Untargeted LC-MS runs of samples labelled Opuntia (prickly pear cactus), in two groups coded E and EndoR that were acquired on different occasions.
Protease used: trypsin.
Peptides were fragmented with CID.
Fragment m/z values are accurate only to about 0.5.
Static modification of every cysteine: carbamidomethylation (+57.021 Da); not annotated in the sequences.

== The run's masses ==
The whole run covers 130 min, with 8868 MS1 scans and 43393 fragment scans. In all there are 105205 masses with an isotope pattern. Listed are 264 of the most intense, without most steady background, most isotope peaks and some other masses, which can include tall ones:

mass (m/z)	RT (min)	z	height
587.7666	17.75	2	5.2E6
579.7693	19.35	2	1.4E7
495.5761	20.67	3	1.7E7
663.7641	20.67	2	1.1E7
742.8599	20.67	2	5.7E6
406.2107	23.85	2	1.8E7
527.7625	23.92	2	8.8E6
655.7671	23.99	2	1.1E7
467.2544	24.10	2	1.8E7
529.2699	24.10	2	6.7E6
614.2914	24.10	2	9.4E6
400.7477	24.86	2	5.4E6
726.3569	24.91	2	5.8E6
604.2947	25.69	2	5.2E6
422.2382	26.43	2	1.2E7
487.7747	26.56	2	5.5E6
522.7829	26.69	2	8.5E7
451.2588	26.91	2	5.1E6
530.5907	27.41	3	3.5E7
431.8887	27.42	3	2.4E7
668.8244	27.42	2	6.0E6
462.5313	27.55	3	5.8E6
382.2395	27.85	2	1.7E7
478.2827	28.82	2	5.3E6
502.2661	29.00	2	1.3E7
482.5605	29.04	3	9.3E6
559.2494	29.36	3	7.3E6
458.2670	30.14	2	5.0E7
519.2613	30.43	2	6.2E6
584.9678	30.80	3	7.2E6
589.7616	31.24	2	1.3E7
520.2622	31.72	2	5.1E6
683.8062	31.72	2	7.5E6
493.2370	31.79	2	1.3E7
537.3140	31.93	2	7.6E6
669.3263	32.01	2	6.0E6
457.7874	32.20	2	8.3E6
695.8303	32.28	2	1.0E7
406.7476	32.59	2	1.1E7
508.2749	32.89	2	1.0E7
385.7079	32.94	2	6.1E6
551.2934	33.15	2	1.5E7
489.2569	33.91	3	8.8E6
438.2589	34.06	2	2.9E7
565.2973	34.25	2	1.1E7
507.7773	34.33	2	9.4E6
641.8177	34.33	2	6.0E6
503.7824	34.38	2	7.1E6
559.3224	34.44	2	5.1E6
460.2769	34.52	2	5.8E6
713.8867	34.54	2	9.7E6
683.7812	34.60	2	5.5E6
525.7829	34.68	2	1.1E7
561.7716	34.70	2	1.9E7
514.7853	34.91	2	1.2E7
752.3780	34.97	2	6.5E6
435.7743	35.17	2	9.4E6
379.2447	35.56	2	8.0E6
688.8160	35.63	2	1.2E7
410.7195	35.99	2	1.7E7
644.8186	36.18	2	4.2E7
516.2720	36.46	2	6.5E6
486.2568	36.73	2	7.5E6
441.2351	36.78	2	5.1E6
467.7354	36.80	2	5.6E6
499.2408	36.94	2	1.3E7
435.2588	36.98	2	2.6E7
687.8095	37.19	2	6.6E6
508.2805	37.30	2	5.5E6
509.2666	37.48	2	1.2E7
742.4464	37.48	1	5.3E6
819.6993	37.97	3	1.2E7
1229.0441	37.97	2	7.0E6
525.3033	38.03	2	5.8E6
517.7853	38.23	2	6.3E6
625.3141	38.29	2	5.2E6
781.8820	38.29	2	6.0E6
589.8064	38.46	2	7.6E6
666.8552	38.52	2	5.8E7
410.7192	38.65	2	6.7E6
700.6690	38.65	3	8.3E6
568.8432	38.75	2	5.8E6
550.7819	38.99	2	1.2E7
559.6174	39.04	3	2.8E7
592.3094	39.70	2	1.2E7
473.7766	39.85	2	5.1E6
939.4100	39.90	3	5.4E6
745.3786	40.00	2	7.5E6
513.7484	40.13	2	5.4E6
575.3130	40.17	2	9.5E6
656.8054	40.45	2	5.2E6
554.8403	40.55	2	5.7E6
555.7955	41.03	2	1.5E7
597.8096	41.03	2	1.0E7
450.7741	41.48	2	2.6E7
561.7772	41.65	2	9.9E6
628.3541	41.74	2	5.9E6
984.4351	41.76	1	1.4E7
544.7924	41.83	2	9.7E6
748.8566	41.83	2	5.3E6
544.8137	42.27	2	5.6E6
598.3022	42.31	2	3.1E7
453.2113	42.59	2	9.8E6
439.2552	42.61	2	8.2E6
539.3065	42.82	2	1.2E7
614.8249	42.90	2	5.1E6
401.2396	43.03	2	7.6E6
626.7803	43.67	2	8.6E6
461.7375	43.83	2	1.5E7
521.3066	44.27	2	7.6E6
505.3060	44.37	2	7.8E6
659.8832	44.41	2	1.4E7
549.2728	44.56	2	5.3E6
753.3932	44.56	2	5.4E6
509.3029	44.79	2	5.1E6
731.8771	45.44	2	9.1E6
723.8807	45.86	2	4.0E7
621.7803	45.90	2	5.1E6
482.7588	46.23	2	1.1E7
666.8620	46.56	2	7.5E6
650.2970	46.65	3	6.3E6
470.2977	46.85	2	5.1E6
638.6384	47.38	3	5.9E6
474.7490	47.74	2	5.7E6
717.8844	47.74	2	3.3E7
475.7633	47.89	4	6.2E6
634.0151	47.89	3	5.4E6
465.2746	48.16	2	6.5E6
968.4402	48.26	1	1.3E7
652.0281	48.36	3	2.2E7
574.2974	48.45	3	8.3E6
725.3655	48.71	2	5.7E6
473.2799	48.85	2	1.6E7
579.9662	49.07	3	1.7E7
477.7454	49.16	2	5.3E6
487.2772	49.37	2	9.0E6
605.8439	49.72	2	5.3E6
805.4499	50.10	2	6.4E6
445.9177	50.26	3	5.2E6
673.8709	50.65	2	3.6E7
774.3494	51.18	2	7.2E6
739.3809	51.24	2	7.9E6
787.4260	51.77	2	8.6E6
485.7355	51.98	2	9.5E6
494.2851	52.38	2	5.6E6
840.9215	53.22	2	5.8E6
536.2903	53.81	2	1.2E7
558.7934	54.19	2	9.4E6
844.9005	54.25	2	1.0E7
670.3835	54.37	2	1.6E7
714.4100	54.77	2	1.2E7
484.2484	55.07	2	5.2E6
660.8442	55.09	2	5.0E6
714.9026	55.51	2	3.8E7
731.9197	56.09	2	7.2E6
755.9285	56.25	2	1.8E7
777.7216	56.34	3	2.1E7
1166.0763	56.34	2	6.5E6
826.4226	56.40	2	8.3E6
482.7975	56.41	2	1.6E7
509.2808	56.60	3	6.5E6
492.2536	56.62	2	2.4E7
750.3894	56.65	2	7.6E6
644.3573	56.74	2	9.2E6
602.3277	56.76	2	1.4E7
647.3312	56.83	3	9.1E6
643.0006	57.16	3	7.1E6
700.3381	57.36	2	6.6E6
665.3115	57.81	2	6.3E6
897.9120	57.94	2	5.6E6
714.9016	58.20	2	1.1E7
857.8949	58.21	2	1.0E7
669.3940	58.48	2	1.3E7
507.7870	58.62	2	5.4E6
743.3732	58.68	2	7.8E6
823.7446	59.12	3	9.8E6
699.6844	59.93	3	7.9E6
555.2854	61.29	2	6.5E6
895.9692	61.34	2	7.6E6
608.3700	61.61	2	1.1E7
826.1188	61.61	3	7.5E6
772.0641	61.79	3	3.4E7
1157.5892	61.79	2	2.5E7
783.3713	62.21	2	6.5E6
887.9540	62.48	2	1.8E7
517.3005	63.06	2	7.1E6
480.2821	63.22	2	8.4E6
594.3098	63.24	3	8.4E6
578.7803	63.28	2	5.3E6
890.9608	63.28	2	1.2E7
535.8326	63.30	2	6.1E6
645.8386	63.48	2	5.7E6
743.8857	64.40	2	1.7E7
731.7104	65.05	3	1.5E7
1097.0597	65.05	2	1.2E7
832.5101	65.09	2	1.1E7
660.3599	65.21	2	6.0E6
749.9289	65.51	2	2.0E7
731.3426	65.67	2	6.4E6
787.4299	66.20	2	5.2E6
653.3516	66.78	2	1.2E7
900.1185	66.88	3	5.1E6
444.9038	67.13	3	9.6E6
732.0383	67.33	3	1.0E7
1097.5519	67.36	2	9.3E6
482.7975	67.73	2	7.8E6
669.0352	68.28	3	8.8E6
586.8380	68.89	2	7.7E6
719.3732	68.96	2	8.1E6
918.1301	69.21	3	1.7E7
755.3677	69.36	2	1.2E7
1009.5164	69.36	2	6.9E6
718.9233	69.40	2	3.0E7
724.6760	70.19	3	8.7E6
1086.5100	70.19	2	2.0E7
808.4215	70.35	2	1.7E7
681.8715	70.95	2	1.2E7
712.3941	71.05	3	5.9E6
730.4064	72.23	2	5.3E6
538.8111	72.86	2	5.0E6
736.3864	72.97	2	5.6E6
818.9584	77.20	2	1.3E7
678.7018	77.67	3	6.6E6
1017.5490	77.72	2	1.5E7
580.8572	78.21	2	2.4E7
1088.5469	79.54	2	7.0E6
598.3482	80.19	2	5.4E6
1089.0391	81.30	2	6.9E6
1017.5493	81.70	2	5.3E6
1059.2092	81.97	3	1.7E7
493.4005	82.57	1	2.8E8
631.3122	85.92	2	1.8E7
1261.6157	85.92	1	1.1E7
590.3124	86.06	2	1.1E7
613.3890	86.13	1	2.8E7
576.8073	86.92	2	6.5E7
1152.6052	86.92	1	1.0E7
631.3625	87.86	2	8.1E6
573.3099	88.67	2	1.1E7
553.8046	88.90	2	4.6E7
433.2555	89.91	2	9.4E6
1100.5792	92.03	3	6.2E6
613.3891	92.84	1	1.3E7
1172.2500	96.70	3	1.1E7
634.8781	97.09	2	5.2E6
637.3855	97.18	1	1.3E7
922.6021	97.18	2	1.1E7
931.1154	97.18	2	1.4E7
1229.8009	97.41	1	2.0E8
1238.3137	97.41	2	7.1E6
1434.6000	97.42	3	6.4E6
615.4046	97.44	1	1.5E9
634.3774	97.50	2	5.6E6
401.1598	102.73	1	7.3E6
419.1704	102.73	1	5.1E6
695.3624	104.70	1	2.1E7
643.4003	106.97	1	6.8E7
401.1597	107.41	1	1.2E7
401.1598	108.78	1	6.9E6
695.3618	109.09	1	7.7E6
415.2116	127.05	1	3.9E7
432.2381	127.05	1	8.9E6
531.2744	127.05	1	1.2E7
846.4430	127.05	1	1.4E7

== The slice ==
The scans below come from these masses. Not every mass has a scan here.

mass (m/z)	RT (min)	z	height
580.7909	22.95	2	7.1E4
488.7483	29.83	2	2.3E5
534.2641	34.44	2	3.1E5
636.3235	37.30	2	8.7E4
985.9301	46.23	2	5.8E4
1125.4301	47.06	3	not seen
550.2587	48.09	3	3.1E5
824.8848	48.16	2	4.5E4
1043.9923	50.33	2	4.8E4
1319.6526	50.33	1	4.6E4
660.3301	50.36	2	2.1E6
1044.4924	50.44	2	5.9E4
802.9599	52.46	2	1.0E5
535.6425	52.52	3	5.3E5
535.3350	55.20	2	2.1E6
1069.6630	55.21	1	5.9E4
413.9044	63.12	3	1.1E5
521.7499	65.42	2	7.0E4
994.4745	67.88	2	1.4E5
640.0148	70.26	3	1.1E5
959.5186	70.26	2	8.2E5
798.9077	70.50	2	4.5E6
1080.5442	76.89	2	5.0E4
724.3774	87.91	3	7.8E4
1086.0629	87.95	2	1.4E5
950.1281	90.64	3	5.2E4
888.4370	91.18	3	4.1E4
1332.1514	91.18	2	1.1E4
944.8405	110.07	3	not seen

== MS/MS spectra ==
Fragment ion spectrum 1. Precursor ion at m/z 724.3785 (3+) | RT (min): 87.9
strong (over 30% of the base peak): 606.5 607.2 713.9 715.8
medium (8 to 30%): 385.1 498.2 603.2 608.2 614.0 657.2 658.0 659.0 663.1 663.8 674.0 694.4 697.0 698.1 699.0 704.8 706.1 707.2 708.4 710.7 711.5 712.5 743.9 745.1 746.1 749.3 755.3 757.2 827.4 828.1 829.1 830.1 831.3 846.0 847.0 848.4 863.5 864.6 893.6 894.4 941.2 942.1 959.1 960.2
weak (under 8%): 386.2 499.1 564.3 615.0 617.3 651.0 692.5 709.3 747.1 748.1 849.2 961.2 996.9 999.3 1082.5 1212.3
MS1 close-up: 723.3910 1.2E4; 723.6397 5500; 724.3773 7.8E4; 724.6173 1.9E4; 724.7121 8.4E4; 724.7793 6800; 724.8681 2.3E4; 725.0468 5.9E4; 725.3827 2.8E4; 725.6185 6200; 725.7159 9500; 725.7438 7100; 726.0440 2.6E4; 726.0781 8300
Peak annotations: 607.2 y10++, 713.9 b13++, 959.1 b9, 745.1 y6, 658.0 y5, 385.1 y3, 960.2 b9 13C, 657.2 b12++, 746.1 y6 13C, 498.2 y4, 846.0 b8, 828.1 b8-H2O or b15-H2O++, 659.0 y5 13C, 757.2 b14++, 893.6 b16++, 847.0 b8 13C, 663.1 y11++, 1212.3 y10, 748.1 b14-H2O++, 564.3 b11++, 386.2 y3 13C, 499.1 y4 13C
Candidate: ESIDSSQVIPAWLSCLPIR
Probability: 90%

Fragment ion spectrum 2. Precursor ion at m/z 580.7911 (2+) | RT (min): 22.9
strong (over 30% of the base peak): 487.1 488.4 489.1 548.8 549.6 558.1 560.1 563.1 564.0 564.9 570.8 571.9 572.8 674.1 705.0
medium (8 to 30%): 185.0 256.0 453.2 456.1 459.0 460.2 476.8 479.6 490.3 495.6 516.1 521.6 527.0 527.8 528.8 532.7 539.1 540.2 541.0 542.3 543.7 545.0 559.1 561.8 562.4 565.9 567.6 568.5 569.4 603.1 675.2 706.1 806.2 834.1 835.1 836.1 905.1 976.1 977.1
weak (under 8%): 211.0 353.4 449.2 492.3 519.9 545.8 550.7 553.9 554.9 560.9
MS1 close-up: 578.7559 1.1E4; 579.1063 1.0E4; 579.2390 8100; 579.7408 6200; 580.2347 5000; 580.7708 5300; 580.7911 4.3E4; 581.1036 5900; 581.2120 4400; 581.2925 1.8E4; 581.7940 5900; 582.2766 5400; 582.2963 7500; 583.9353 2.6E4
Peak annotations: 571.9 precursor-H2O++, 488.4 y9++, 487.1 y4, 674.1 b7, 558.1 y5, 705.0 y6, 603.1 b6, 559.1 y5 13C, 675.2 b7 13C, 905.1 y8, 834.1 y7, 453.2 y8++, 976.1 y9, 256.0 b3, 456.1 b5, 545.0 y10++, 185.0 b2, 977.1 y9 13C, 353.4 y6++
Candidate: ALAAEM[Oxidation]APNTR
Probability: 99%

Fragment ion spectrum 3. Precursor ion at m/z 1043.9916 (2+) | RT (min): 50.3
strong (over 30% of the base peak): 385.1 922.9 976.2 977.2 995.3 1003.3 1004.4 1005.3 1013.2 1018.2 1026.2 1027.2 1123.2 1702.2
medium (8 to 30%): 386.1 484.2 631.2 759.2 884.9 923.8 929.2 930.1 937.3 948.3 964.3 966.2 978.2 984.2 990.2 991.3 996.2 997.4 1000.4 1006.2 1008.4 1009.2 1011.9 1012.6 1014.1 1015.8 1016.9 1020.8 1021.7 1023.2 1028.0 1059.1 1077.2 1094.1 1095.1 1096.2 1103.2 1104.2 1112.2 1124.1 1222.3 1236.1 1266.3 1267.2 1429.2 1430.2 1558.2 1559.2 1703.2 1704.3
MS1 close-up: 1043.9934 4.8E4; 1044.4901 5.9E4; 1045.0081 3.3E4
Peak annotations: 385.1 y3, 1103.2 y10, 1266.3 y11, 631.2 y5, 984.2 b8, 1104.2 y10 13C, 484.2 y4, 386.1 y3 13C, 759.2 y7, 966.2 b8-H2O
Candidate: TQVTVEYYNDDGAM[Oxidation]VPIR
Probability: 90%

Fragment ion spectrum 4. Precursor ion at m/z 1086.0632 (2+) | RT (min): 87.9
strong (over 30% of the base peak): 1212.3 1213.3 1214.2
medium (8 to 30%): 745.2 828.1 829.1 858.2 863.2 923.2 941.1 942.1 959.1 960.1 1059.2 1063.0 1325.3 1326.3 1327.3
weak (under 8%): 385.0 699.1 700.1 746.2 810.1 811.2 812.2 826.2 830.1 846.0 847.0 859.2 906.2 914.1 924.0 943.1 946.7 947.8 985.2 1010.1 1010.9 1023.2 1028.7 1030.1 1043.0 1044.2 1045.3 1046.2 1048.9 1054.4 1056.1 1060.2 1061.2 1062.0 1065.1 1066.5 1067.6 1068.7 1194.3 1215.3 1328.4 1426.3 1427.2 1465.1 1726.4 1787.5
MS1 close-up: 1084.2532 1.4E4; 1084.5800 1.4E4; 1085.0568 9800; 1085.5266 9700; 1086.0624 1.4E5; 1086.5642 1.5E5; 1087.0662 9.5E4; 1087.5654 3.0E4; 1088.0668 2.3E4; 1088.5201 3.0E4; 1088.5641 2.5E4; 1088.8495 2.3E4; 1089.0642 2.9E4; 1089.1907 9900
Same neutral mass as scan 1, at another charge and at about the same time. Shared peaks include that scan's b8, b9, y3, y6 and y10.
Peak annotations: 1212.3 y10, 1213.3 y10 13C, 941.1 b9-H2O, 1325.3 y11, 959.1 b9, 828.1 b8-H2O, 1326.3 y11 13C, 960.1 b9 13C, 942.1 b9-H2O 13C, 745.2 y6, 858.2 y7, 846.0 b8, 1044.2 y8, 746.2 y6 13C, 1426.3 b13, 859.2 y7 13C, 385.0 y3, 1427.2 b13 13C, 847.0 b8 13C, 1056.1 b10, 1194.3 y10-H2O
Candidate: ESIDSSQVIPAWLSCLPIR
Probability: 90%

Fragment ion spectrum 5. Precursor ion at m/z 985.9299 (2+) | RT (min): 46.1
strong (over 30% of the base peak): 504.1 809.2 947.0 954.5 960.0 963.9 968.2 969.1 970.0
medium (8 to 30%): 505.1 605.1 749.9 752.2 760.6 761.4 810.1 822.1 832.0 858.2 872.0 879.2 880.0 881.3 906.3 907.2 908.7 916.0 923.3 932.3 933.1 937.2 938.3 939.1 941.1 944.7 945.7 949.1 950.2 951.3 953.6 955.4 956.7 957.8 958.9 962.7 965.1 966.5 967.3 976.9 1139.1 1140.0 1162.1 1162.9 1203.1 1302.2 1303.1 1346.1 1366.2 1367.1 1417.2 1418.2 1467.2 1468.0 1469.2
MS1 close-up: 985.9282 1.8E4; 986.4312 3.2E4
Peak annotations: 809.2 y7, 504.1 y4, 605.1 y5, 810.1 y7 13C, 752.2 y6, 976.9 precursor-H2O++, 505.1 y4 13C
Candidate: GVYAYDYGDSAGM[Oxidation]TPLM[Oxidation]K
Probability: 99%

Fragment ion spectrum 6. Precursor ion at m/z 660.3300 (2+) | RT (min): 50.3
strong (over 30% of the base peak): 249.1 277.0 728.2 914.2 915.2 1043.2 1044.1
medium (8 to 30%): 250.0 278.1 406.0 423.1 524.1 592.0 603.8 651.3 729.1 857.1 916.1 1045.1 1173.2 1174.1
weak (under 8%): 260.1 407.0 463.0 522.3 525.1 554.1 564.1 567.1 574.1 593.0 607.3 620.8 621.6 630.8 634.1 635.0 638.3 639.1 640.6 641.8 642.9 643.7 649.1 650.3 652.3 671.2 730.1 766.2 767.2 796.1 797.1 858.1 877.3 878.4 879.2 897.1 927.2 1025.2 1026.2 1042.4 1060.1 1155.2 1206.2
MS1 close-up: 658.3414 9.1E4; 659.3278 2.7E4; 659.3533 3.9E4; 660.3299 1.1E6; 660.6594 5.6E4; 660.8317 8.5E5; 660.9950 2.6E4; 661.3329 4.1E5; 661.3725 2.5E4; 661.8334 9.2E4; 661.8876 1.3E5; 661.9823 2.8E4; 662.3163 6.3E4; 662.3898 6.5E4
Peak annotations: 1043.2 y9, 1044.1 y9 13C, 914.2 y8, 249.1 a2, 277.0 b2, 915.2 y8 13C, 728.2 y6, 651.3 precursor-H2O++, 524.1 y4, 729.1 y6 13C, 603.8 y10++, 406.0 b3, 592.0 b5, 857.1 y7, 423.1 y3, 1173.2 b10, 1174.1 b10 13C, 671.2 y5, 525.1 y4 13C, 796.1 b7, 649.1 b6, 463.0 b4, 593.0 b5 13C, 574.1 b5-H2O, 407.0 b3 13C, 260.1 y2, 1155.2 b10-H2O, 1206.2 y10, 797.1 b7 13C
Candidate: LYEGEGFTYIK
Probability: 99%

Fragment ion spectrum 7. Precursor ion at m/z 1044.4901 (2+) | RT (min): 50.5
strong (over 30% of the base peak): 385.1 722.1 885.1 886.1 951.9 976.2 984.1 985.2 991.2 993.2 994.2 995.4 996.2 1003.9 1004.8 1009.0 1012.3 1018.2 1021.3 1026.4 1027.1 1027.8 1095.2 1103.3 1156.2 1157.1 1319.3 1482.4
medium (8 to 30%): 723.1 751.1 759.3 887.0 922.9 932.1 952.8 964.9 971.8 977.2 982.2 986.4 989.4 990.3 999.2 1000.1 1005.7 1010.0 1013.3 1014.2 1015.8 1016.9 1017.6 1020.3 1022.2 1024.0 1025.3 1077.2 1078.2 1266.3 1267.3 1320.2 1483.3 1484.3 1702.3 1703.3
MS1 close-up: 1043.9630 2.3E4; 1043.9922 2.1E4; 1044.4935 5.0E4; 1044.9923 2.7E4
Peak annotations: none made
Candidate: unassigned

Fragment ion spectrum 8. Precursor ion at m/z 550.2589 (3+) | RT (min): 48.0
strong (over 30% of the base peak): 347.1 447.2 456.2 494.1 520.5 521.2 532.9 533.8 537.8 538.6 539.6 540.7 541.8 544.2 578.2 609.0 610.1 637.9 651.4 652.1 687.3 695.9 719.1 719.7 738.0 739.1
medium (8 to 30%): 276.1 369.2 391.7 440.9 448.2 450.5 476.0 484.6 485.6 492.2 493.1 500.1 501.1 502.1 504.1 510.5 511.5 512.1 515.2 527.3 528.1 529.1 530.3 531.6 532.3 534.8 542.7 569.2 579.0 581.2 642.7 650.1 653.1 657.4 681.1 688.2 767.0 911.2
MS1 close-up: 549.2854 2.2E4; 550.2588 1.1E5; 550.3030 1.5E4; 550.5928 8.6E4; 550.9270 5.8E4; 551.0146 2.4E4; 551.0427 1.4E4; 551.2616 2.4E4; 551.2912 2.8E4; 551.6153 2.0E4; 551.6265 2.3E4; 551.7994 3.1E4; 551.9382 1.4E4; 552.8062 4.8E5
Peak annotations: 544.2 precursor-H2O+++, 456.2 b8++, 521.2 b9++, 578.2 b10++ or y10++, 738.0 y6 or b13++, 609.0 y5, 347.1 y3, 494.1 y4, 652.1 b11++, 687.3 b12++, 610.1 y5 13C, 484.6 y8++, 681.1 b6, 391.7 b7++, 276.1 y2, 911.2 b8
Candidate: FHLPGETEEDFATR
Probability: 99%

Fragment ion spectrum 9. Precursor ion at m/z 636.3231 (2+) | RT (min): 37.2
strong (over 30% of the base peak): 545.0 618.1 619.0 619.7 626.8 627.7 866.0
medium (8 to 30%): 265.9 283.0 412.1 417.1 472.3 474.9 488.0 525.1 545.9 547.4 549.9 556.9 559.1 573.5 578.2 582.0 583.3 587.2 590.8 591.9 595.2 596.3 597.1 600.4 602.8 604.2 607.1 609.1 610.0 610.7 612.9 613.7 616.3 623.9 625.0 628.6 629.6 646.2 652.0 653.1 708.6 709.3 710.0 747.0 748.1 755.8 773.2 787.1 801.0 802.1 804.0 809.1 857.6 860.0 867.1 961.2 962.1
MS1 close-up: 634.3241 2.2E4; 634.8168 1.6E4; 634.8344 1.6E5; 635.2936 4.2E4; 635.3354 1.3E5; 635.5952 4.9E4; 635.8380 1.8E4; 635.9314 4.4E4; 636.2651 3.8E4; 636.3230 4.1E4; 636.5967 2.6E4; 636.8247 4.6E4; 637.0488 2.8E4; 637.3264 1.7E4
Peak annotations: 545.0 y5, 747.0 y7, 961.2 y9, 646.2 y6, 283.0 a2, 525.1 b4, 545.9 y5 13C, 417.1 y3, 412.1 b3, 488.0 y4
Candidate: FYTLTTGANQR
Probability: 85%

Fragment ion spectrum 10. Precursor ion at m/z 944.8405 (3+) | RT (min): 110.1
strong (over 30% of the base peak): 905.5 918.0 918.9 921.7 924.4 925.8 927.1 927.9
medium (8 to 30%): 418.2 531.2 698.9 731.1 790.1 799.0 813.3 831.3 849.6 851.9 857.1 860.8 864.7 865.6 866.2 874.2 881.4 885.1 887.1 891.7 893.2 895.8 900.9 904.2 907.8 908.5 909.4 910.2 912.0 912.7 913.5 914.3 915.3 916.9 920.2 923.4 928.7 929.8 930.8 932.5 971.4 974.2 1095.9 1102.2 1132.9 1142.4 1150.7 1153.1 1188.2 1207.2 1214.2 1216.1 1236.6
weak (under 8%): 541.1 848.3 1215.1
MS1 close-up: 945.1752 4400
Peak annotations: none made
Candidate: unidentified

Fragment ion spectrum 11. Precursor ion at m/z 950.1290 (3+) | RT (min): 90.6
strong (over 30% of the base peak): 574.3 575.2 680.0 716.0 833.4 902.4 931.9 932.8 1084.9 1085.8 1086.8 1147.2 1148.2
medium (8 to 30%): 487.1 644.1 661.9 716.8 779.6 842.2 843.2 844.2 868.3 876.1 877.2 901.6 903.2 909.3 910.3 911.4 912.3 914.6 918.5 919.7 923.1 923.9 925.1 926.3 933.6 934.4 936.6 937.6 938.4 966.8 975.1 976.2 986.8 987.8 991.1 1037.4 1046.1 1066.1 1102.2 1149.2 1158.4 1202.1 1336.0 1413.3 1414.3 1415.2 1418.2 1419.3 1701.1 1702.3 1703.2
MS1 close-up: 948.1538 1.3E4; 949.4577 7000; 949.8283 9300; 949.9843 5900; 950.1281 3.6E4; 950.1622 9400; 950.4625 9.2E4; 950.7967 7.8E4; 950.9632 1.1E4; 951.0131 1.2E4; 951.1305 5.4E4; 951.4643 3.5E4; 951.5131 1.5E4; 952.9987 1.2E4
Peak annotations: 716.0 y12++, 574.3 y9++, 1147.2 y9, 1084.9 y19++, 1148.2 y9 13C, 680.0 b6, 1418.2 b13, 937.6 y16++, 975.1 b9, 876.1 b8, 901.6 y15++, 842.2 b16-H2O++, 986.8 y17++, 976.2 b9 13C, 1158.4 y20++, 877.2 b8 13C, 779.6 y13++, 1419.3 b13 13C, 1066.1 b19++, 1202.1 y21++, 661.9 b6-H2O, 1046.1 b10
Candidate: DGSWSFPVVADEQPSVPM[Oxidation]WNPVLFK
Probability: 90%

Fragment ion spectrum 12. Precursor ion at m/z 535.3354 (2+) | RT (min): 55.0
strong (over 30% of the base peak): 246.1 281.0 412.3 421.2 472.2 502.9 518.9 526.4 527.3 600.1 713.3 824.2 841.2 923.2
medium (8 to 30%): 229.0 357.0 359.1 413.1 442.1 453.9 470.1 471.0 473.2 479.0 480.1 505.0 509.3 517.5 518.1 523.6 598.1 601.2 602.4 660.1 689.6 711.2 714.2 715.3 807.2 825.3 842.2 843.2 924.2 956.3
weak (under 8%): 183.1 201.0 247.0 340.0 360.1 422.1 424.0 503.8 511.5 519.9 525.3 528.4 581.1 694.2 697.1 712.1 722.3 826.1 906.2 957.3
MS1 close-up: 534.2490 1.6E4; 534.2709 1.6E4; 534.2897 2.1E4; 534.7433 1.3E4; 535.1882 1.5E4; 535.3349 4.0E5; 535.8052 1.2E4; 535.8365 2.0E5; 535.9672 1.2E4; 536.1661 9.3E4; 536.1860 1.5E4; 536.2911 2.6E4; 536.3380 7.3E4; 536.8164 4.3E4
Peak annotations: 526.4 precursor-H2O++, 421.2 y7++, 600.1 y5, 841.2 y7, 472.2 y4, 713.3 y6, 246.1 y2, 824.2 b7, 359.1 y3, 357.0 b3, 229.0 b2, 601.2 y5 13C, 470.1 b4, 714.2 y6 13C, 598.1 b5, 842.2 y7 13C, 825.3 b7 13C, 473.2 y4 13C, 956.3 y8, 711.2 b6, 442.1 a4, 581.1 b5-NH3, 360.1 y3 13C, 957.3 y8 13C, 201.0 a2, 712.1 b6 13C, 340.0 b3-NH3, 694.2 b6-NH3
Candidate: LDQLQLLVK
Probability: 99%

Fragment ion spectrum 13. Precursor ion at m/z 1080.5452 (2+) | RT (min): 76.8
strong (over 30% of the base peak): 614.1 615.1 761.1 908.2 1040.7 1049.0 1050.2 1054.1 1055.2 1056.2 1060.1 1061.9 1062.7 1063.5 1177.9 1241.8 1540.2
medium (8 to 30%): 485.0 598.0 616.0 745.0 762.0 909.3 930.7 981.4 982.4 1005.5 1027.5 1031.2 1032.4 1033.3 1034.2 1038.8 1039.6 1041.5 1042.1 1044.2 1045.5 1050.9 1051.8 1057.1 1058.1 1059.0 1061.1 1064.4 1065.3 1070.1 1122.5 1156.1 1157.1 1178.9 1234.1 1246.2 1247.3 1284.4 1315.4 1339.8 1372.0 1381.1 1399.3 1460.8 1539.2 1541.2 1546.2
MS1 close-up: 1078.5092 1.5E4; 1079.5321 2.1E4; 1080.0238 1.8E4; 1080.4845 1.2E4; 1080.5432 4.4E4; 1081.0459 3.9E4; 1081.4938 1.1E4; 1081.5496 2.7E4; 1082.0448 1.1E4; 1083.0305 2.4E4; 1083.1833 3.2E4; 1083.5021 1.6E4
Peak annotations: 614.1 y6, 761.1 y7, 615.1 y6 13C, 908.2 y8, 762.0 y7 13C, 909.3 y8 13C, 1284.4 y11, 930.7 y17++, 981.4 y18++, 1399.3 b13
Candidate: VVTFSSPSAQTFFFPVEGGR
Probability: 90%

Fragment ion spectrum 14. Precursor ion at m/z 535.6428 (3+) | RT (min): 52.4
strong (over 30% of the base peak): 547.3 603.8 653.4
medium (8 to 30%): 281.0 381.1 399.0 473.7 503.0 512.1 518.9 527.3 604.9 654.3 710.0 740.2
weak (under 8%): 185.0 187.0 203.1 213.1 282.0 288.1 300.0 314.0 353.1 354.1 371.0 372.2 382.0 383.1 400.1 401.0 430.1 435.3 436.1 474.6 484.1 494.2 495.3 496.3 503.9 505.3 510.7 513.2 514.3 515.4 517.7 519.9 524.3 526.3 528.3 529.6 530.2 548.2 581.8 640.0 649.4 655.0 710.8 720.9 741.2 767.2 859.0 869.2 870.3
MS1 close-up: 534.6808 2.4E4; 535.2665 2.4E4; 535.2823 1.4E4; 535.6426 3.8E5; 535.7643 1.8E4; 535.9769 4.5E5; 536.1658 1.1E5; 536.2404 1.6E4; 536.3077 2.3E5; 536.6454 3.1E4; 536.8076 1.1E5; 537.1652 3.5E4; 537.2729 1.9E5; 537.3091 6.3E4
Peak annotations: 603.8 y12++, 547.3 y11++, 653.4 y13++, 473.7 y14+++, 710.0 y14++, 527.3 b11++, 512.1 b5, 399.0 b4, 381.1 b4-H2O, 281.0 y8+++, 300.0 b3, 513.2 b5 13C, 400.1 b4 13C, 382.0 b4-H2O 13C
Candidate: ADLVIPVGTVSGIHAR
Probability: 98%

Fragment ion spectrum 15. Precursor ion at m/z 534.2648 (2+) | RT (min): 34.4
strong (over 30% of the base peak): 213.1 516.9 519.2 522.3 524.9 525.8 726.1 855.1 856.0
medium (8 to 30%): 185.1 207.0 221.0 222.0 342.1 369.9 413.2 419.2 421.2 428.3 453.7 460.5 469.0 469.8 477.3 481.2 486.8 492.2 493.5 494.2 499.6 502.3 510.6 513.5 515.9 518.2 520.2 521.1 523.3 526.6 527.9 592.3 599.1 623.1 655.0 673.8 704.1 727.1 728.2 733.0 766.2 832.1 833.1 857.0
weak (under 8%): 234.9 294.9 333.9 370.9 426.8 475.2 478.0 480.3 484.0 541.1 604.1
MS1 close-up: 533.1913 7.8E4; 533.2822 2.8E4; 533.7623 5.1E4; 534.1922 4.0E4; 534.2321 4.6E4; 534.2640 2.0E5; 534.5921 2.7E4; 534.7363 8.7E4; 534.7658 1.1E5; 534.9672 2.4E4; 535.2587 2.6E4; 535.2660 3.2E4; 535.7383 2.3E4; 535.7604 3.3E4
Peak annotations: 524.9 precursor-H2O++, 855.1 y7, 856.0 y7 13C, 213.1 b2, 726.1 y6, 655.0 y5, 469.0 y3, 413.2 b4, 428.3 y7++, 728.2 b7-H2O, 342.1 b3, 727.1 y6 13C, 599.1 b6
Candidate: IVEADAFM[Oxidation]R
Probability: 98%

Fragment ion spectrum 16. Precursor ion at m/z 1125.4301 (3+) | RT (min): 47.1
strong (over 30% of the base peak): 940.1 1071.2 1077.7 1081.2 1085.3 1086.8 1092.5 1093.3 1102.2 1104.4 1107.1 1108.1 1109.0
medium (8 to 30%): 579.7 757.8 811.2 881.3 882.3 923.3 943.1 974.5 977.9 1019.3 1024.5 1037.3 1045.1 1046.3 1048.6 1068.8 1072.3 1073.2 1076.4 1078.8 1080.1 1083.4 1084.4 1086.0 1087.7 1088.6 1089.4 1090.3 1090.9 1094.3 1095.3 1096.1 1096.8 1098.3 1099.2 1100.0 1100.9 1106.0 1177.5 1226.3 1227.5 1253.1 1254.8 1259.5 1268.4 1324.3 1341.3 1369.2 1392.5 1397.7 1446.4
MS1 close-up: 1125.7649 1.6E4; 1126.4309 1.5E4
Peak annotations: none made
Candidate: no reliable match

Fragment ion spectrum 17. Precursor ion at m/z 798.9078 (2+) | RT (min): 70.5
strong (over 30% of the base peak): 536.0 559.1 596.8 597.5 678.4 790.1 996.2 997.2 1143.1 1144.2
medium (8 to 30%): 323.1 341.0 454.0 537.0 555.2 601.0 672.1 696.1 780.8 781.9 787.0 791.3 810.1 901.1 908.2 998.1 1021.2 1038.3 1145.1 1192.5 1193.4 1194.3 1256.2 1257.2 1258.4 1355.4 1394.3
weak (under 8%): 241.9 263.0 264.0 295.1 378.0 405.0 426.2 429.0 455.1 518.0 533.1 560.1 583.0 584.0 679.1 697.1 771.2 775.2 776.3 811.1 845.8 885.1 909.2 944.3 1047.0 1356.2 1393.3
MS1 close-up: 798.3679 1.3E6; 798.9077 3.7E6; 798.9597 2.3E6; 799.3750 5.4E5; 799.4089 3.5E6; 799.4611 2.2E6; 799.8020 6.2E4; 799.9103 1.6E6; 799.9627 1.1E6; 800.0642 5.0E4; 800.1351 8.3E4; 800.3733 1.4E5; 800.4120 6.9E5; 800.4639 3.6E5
Peak annotations: 790.1 precursor-H2O++, 1143.1 y9, 1144.2 y9 13C, 678.4 y11++, 996.2 y8, 810.1 y7, 1256.2 y10, 601.0 b6, 454.0 b5, 696.1 y6, 323.1 b4-H2O, 341.0 b4, 787.0 b7, 1355.4 y11, 901.1 b8, 426.2 a5, 241.9 b3, 811.1 y7 13C, 679.1 y6-NH3, 583.0 b6-H2O, 1393.3 b12, 455.1 b5 13C, 697.1 y6 13C, 533.1 y5
Candidate: PGSVIFWNYTLDGK
Probability: 99%

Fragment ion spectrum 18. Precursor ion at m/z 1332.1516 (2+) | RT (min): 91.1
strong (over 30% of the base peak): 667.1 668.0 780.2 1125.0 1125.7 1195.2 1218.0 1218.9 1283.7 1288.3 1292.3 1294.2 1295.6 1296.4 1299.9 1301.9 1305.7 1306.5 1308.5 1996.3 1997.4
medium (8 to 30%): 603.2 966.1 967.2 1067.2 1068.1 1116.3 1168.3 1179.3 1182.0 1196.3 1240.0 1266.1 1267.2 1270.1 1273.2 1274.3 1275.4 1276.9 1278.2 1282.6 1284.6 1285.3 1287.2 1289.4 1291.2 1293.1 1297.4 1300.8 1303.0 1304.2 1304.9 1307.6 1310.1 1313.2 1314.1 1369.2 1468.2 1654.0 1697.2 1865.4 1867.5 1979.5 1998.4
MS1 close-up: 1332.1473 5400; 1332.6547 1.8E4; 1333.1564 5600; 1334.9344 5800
Peak annotations: 1125.0 y20++, 667.1 y5, 1294.2 y11, 1218.0 y21++, 668.0 y5 13C, 1195.2 y10, 780.2 y6, 1270.1 b11, 1196.3 y10 13C, 966.1 y8, 1369.2 b12, 1067.2 y9, 967.2 y8 13C, 1068.1 y9 13C
Candidate: DIWPSNDEIAEVVQTSVLPEM[Oxidation]FK
Probability: 90%

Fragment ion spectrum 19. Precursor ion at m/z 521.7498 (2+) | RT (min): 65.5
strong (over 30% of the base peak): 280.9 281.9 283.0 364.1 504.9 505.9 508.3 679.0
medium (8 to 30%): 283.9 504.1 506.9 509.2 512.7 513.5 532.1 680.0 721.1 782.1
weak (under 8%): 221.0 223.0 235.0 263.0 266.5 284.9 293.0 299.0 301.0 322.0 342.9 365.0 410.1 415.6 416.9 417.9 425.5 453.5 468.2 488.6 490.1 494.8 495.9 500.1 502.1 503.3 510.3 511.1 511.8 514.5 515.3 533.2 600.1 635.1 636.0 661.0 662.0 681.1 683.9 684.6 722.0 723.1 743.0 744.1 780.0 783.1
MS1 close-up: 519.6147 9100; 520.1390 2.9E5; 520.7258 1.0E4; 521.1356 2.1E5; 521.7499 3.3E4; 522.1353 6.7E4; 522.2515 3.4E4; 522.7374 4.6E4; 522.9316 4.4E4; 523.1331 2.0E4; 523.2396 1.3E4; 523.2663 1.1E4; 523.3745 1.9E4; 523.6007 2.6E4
Peak annotations: 364.1 y3, 679.0 b6, 512.7 precursor-H2O++, 721.1 y6, 680.0 b6 13C, 532.1 b5, 365.0 y3 13C, 322.0 b3, 263.0 y2, 722.0 y6 13C, 221.0 b2, 533.2 b5 13C
Candidate: GYTPLM[Oxidation]TPF
Probability: 95%

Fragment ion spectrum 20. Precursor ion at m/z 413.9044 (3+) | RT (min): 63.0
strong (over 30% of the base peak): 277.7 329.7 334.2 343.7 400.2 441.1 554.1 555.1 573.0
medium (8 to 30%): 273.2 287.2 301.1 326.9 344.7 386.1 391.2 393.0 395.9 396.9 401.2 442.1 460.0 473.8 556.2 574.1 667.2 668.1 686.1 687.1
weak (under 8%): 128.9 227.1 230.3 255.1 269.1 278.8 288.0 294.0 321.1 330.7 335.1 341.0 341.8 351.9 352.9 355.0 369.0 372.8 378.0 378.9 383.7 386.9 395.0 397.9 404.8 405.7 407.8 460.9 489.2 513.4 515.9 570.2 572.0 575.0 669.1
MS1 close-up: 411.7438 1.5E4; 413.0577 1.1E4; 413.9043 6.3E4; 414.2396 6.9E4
Peak annotations: 554.1 y4, 343.7 b6++, 400.2 b7++, 441.1 y3, 334.2 y5++, 573.0 b5, 555.1 y4 13C, 686.1 b6, 667.2 y5, 574.1 b5 13C, 287.2 b5++, 442.1 y3 13C, 460.0 b4, 391.2 b7-H2O++ or y6++, 687.1 b6 13C, 668.1 y5 13C, 473.8 b8++, 326.9 b3-H2O, 294.0 y2, 460.9 b4 13C, 128.9 y1-H2O
Candidate: TKDDILLFFK
Probability: 70%
Runners-up: SKEDILLFFK (prob. 25%)

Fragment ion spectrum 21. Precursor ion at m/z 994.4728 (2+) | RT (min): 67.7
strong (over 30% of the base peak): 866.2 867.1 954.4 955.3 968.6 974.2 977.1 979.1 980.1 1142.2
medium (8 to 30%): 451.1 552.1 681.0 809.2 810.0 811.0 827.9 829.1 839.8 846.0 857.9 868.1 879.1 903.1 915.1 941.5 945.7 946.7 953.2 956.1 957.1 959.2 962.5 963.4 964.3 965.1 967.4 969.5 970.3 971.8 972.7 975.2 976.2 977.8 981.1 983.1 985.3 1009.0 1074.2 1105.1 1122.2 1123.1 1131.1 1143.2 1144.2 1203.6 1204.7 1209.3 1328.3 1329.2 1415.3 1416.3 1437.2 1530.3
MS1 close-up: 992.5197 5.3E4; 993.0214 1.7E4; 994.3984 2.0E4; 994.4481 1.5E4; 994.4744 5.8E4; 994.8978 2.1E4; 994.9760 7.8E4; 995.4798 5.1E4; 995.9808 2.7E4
Peak annotations: 866.2 y7, 979.1 y8, 867.1 y7 13C, 1142.2 y9, 980.1 y8 13C, 1122.2 b9, 1009.0 b8, 681.0 y5, 985.3 precursor-H2O++, 1143.2 y9 13C, 1415.3 y11, 552.1 y4, 846.0 b7, 451.1 y3, 1105.1 b9-NH3, 809.2 y6, 879.1 y14++, 827.9 b7-H2O, 1530.3 y12, 1328.3 y10, 1329.2 y10 13C, 1123.1 b9 13C, 1416.3 y11 13C
Candidate: TENLDSWYLGQETYIR
Probability: 99%

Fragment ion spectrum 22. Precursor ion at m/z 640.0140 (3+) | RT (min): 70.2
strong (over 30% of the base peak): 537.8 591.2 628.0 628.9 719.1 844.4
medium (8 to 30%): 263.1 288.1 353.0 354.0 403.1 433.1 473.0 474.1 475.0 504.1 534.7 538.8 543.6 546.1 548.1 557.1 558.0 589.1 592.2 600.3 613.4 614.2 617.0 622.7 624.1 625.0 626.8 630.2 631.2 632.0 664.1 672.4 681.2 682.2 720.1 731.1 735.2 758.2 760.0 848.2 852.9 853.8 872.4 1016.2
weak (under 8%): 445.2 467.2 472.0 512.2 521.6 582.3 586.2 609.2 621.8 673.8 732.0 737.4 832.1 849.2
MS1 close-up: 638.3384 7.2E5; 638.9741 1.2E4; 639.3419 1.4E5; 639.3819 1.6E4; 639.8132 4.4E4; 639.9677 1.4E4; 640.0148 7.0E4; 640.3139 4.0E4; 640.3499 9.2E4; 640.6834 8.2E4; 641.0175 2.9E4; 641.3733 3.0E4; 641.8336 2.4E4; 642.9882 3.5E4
Peak annotations: 844.4 y16-H2O++, 719.1 y6, 591.2 b12-H2O++, 681.2 y12++, 853.8 y16++, 504.1 y4, 557.1 b6, 600.3 b12++, 758.2 b15++, 632.0 y5, 614.2 y5-H2O, 720.1 y6 13C, 589.1 y10++, 288.1 y2, 403.1 y3, 543.6 b11++, 872.4 b17++, 832.1 y7, 467.2 y8++
Candidate: VLSGSLPSPFTISQTDLR
Probability: 99%

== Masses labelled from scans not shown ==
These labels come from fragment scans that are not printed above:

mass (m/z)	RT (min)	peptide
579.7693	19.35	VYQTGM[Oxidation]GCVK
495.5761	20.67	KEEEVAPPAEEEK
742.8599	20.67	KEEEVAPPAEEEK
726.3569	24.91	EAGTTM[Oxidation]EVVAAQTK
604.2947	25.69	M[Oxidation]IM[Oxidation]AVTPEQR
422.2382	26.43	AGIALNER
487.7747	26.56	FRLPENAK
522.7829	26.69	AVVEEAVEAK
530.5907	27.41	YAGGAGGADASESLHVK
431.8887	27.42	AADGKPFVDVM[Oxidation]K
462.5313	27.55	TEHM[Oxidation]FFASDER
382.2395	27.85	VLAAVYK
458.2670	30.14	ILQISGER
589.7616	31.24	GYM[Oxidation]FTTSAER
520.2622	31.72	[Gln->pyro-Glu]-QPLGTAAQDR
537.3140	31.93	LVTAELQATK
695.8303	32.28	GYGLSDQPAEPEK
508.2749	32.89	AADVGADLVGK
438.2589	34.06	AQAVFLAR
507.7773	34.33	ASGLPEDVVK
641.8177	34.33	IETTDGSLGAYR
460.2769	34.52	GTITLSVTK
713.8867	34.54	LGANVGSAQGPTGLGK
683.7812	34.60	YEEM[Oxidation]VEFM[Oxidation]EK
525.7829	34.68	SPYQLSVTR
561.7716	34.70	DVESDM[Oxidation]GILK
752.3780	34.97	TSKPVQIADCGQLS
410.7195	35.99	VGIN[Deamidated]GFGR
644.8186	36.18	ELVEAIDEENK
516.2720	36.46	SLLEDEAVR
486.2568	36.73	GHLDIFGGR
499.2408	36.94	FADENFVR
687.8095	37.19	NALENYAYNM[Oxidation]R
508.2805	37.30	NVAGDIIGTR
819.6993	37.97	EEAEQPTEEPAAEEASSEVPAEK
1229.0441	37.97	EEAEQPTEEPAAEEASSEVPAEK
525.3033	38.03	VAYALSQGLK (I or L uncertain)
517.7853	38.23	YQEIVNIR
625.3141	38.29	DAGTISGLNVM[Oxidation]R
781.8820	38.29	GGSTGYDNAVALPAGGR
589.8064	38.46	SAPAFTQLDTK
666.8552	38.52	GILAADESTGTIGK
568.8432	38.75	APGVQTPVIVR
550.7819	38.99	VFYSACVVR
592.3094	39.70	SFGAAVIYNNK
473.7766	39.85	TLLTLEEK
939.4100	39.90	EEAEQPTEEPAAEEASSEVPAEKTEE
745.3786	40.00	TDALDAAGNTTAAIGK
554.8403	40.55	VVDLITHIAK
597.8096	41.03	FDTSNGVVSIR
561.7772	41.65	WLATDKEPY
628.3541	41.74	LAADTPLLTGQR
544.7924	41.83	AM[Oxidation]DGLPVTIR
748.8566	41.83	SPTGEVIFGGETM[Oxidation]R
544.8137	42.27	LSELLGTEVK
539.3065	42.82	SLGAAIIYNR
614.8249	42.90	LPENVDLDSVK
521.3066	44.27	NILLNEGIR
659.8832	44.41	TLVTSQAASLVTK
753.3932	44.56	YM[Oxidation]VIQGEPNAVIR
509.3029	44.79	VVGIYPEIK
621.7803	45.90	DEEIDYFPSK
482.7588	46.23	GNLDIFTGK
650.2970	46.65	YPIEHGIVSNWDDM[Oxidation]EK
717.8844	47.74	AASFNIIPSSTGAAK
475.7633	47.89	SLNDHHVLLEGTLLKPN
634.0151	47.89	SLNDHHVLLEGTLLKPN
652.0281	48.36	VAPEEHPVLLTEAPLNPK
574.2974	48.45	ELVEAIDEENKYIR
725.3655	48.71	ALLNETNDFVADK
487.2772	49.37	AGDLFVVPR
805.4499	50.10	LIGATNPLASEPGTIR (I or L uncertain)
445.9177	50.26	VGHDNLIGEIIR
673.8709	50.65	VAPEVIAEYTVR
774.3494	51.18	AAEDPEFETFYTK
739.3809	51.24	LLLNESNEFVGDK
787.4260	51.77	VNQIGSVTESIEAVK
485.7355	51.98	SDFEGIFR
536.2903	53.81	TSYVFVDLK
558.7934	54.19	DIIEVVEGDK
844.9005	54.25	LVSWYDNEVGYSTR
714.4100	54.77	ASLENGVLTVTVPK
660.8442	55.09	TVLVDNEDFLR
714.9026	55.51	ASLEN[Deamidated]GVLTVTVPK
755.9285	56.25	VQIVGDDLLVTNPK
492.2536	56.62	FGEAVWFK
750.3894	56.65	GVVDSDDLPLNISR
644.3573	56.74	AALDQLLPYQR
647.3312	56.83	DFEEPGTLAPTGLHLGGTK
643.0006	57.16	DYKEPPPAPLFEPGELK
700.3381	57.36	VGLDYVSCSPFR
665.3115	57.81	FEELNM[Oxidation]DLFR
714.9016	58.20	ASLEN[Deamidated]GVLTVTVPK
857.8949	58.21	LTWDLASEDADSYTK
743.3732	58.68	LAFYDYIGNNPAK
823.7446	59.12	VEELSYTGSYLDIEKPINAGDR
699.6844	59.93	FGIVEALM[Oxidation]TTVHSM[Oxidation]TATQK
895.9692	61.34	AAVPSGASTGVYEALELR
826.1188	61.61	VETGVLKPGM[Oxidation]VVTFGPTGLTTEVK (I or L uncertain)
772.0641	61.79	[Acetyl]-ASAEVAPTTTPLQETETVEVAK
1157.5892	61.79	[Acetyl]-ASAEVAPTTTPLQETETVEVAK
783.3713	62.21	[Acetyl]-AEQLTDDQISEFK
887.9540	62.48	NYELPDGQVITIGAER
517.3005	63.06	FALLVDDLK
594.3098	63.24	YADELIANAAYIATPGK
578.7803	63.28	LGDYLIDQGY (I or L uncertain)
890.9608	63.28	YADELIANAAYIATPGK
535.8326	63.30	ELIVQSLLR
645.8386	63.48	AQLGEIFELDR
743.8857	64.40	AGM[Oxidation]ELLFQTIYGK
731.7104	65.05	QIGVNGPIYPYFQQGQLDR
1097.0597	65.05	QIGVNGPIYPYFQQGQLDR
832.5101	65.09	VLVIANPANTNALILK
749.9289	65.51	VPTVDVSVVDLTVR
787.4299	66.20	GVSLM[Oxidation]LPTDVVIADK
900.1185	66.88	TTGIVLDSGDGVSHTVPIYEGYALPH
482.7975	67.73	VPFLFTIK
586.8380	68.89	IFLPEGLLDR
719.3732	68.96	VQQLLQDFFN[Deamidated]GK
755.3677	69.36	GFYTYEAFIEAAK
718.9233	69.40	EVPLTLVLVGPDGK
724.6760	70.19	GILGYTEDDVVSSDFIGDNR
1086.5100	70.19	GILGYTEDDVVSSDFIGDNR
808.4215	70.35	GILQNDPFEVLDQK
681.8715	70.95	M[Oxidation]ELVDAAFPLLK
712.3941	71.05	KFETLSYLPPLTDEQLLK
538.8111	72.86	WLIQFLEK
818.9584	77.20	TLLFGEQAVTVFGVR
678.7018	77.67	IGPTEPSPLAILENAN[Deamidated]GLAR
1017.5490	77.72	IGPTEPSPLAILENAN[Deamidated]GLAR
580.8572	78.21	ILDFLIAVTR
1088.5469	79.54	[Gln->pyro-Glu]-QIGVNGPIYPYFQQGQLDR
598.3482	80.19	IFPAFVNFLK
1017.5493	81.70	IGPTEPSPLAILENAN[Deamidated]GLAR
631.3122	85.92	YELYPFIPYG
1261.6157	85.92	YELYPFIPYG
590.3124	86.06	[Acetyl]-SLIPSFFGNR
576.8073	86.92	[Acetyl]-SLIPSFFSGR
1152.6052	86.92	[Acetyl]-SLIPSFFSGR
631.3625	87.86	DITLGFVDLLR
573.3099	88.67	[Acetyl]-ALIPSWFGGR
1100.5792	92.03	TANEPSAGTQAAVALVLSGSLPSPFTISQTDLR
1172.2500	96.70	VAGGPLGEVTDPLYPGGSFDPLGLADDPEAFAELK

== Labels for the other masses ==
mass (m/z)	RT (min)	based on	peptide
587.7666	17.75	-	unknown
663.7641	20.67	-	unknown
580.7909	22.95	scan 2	ALAAEM[Oxidation]APNTR
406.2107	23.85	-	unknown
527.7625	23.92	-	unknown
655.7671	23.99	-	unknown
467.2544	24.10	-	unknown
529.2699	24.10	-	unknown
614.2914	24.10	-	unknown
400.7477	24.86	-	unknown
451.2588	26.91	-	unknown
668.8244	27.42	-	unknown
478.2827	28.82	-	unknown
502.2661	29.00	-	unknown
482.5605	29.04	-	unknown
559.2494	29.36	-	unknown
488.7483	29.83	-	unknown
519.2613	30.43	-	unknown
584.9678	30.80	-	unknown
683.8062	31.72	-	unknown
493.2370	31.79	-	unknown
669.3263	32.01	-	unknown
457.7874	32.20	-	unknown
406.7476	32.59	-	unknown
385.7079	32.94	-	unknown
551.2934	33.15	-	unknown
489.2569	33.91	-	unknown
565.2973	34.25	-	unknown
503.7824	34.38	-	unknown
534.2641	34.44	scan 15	IVEADAFM[Oxidation]R
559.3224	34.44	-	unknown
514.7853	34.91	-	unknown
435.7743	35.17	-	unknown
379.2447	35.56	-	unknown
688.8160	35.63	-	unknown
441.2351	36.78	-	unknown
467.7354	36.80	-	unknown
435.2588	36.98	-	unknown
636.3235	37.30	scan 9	FYTLTTGANQR
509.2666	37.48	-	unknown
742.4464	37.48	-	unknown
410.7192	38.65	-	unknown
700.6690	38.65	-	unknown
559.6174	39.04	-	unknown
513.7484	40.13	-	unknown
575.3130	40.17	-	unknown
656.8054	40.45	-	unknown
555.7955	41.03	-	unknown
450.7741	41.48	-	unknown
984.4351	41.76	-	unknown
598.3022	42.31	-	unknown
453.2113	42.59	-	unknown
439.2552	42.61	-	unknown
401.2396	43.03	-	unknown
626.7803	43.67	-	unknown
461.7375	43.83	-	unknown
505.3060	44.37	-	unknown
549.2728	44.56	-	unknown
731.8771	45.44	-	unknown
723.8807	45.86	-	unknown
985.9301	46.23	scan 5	GVYAYDYGDSAGM[Oxidation]TPLM[Oxidation]K
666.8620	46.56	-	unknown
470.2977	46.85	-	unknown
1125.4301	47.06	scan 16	unknown
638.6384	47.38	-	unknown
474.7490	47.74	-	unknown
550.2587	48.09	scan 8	FHLPGETEEDFATR
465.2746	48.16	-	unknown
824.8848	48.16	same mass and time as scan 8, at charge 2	FHLPGETEEDFATR
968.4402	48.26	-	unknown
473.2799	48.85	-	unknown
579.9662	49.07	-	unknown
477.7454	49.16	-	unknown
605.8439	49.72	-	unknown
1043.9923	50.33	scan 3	TQVTVEYYNDDGAM[Oxidation]VPIR
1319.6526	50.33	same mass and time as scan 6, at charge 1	LYEGEGFTYIK
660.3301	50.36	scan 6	LYEGEGFTYIK
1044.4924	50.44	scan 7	unknown
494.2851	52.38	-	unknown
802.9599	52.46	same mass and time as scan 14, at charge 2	ADLVIPVGTVSGIHAR
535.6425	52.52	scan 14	ADLVIPVGTVSGIHAR
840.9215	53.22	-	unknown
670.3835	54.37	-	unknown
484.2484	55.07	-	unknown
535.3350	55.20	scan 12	LDQLQLLVK
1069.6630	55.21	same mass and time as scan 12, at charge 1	LDQLQLLVK
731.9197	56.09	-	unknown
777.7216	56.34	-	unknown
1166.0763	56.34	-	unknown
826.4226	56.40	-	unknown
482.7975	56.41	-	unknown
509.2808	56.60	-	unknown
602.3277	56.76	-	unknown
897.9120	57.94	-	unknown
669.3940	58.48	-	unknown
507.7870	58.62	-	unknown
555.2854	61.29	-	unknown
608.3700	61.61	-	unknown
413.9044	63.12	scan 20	TKDDILLFFK (uncertain)
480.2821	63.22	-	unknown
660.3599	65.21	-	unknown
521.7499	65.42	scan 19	GYTPLM[Oxidation]TPF
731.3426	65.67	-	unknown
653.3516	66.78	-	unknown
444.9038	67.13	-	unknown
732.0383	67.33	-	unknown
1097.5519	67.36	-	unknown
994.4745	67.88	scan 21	TENLDSWYLGQETYIR
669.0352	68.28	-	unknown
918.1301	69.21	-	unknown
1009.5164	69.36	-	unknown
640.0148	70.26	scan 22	VLSGSLPSPFTISQTDLR
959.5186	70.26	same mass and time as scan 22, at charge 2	VLSGSLPSPFTISQTDLR
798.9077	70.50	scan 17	PGSVIFWNYTLDGK
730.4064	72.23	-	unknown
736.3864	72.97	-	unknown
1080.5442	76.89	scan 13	VVTFSSPSAQTFFFPVEGGR
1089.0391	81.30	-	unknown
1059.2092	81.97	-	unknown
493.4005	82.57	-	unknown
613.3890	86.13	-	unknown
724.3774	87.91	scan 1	ESIDSSQVIPAWLSCLPIR
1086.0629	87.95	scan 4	ESIDSSQVIPAWLSCLPIR
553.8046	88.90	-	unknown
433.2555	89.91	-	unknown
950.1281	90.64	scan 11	DGSWSFPVVADEQPSVPM[Oxidation]WNPVLFK
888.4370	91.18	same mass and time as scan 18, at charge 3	DIWPSNDEIAEVVQTSVLPEM[Oxidation]FK
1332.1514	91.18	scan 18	DIWPSNDEIAEVVQTSVLPEM[Oxidation]FK
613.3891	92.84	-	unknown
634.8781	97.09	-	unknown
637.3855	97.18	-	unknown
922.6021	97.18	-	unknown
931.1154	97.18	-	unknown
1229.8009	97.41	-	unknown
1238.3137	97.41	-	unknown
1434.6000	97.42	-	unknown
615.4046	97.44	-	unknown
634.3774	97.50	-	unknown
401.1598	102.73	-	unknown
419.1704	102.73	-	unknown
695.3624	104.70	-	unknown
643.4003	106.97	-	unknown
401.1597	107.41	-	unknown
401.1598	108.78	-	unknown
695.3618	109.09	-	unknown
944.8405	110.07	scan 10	unknown
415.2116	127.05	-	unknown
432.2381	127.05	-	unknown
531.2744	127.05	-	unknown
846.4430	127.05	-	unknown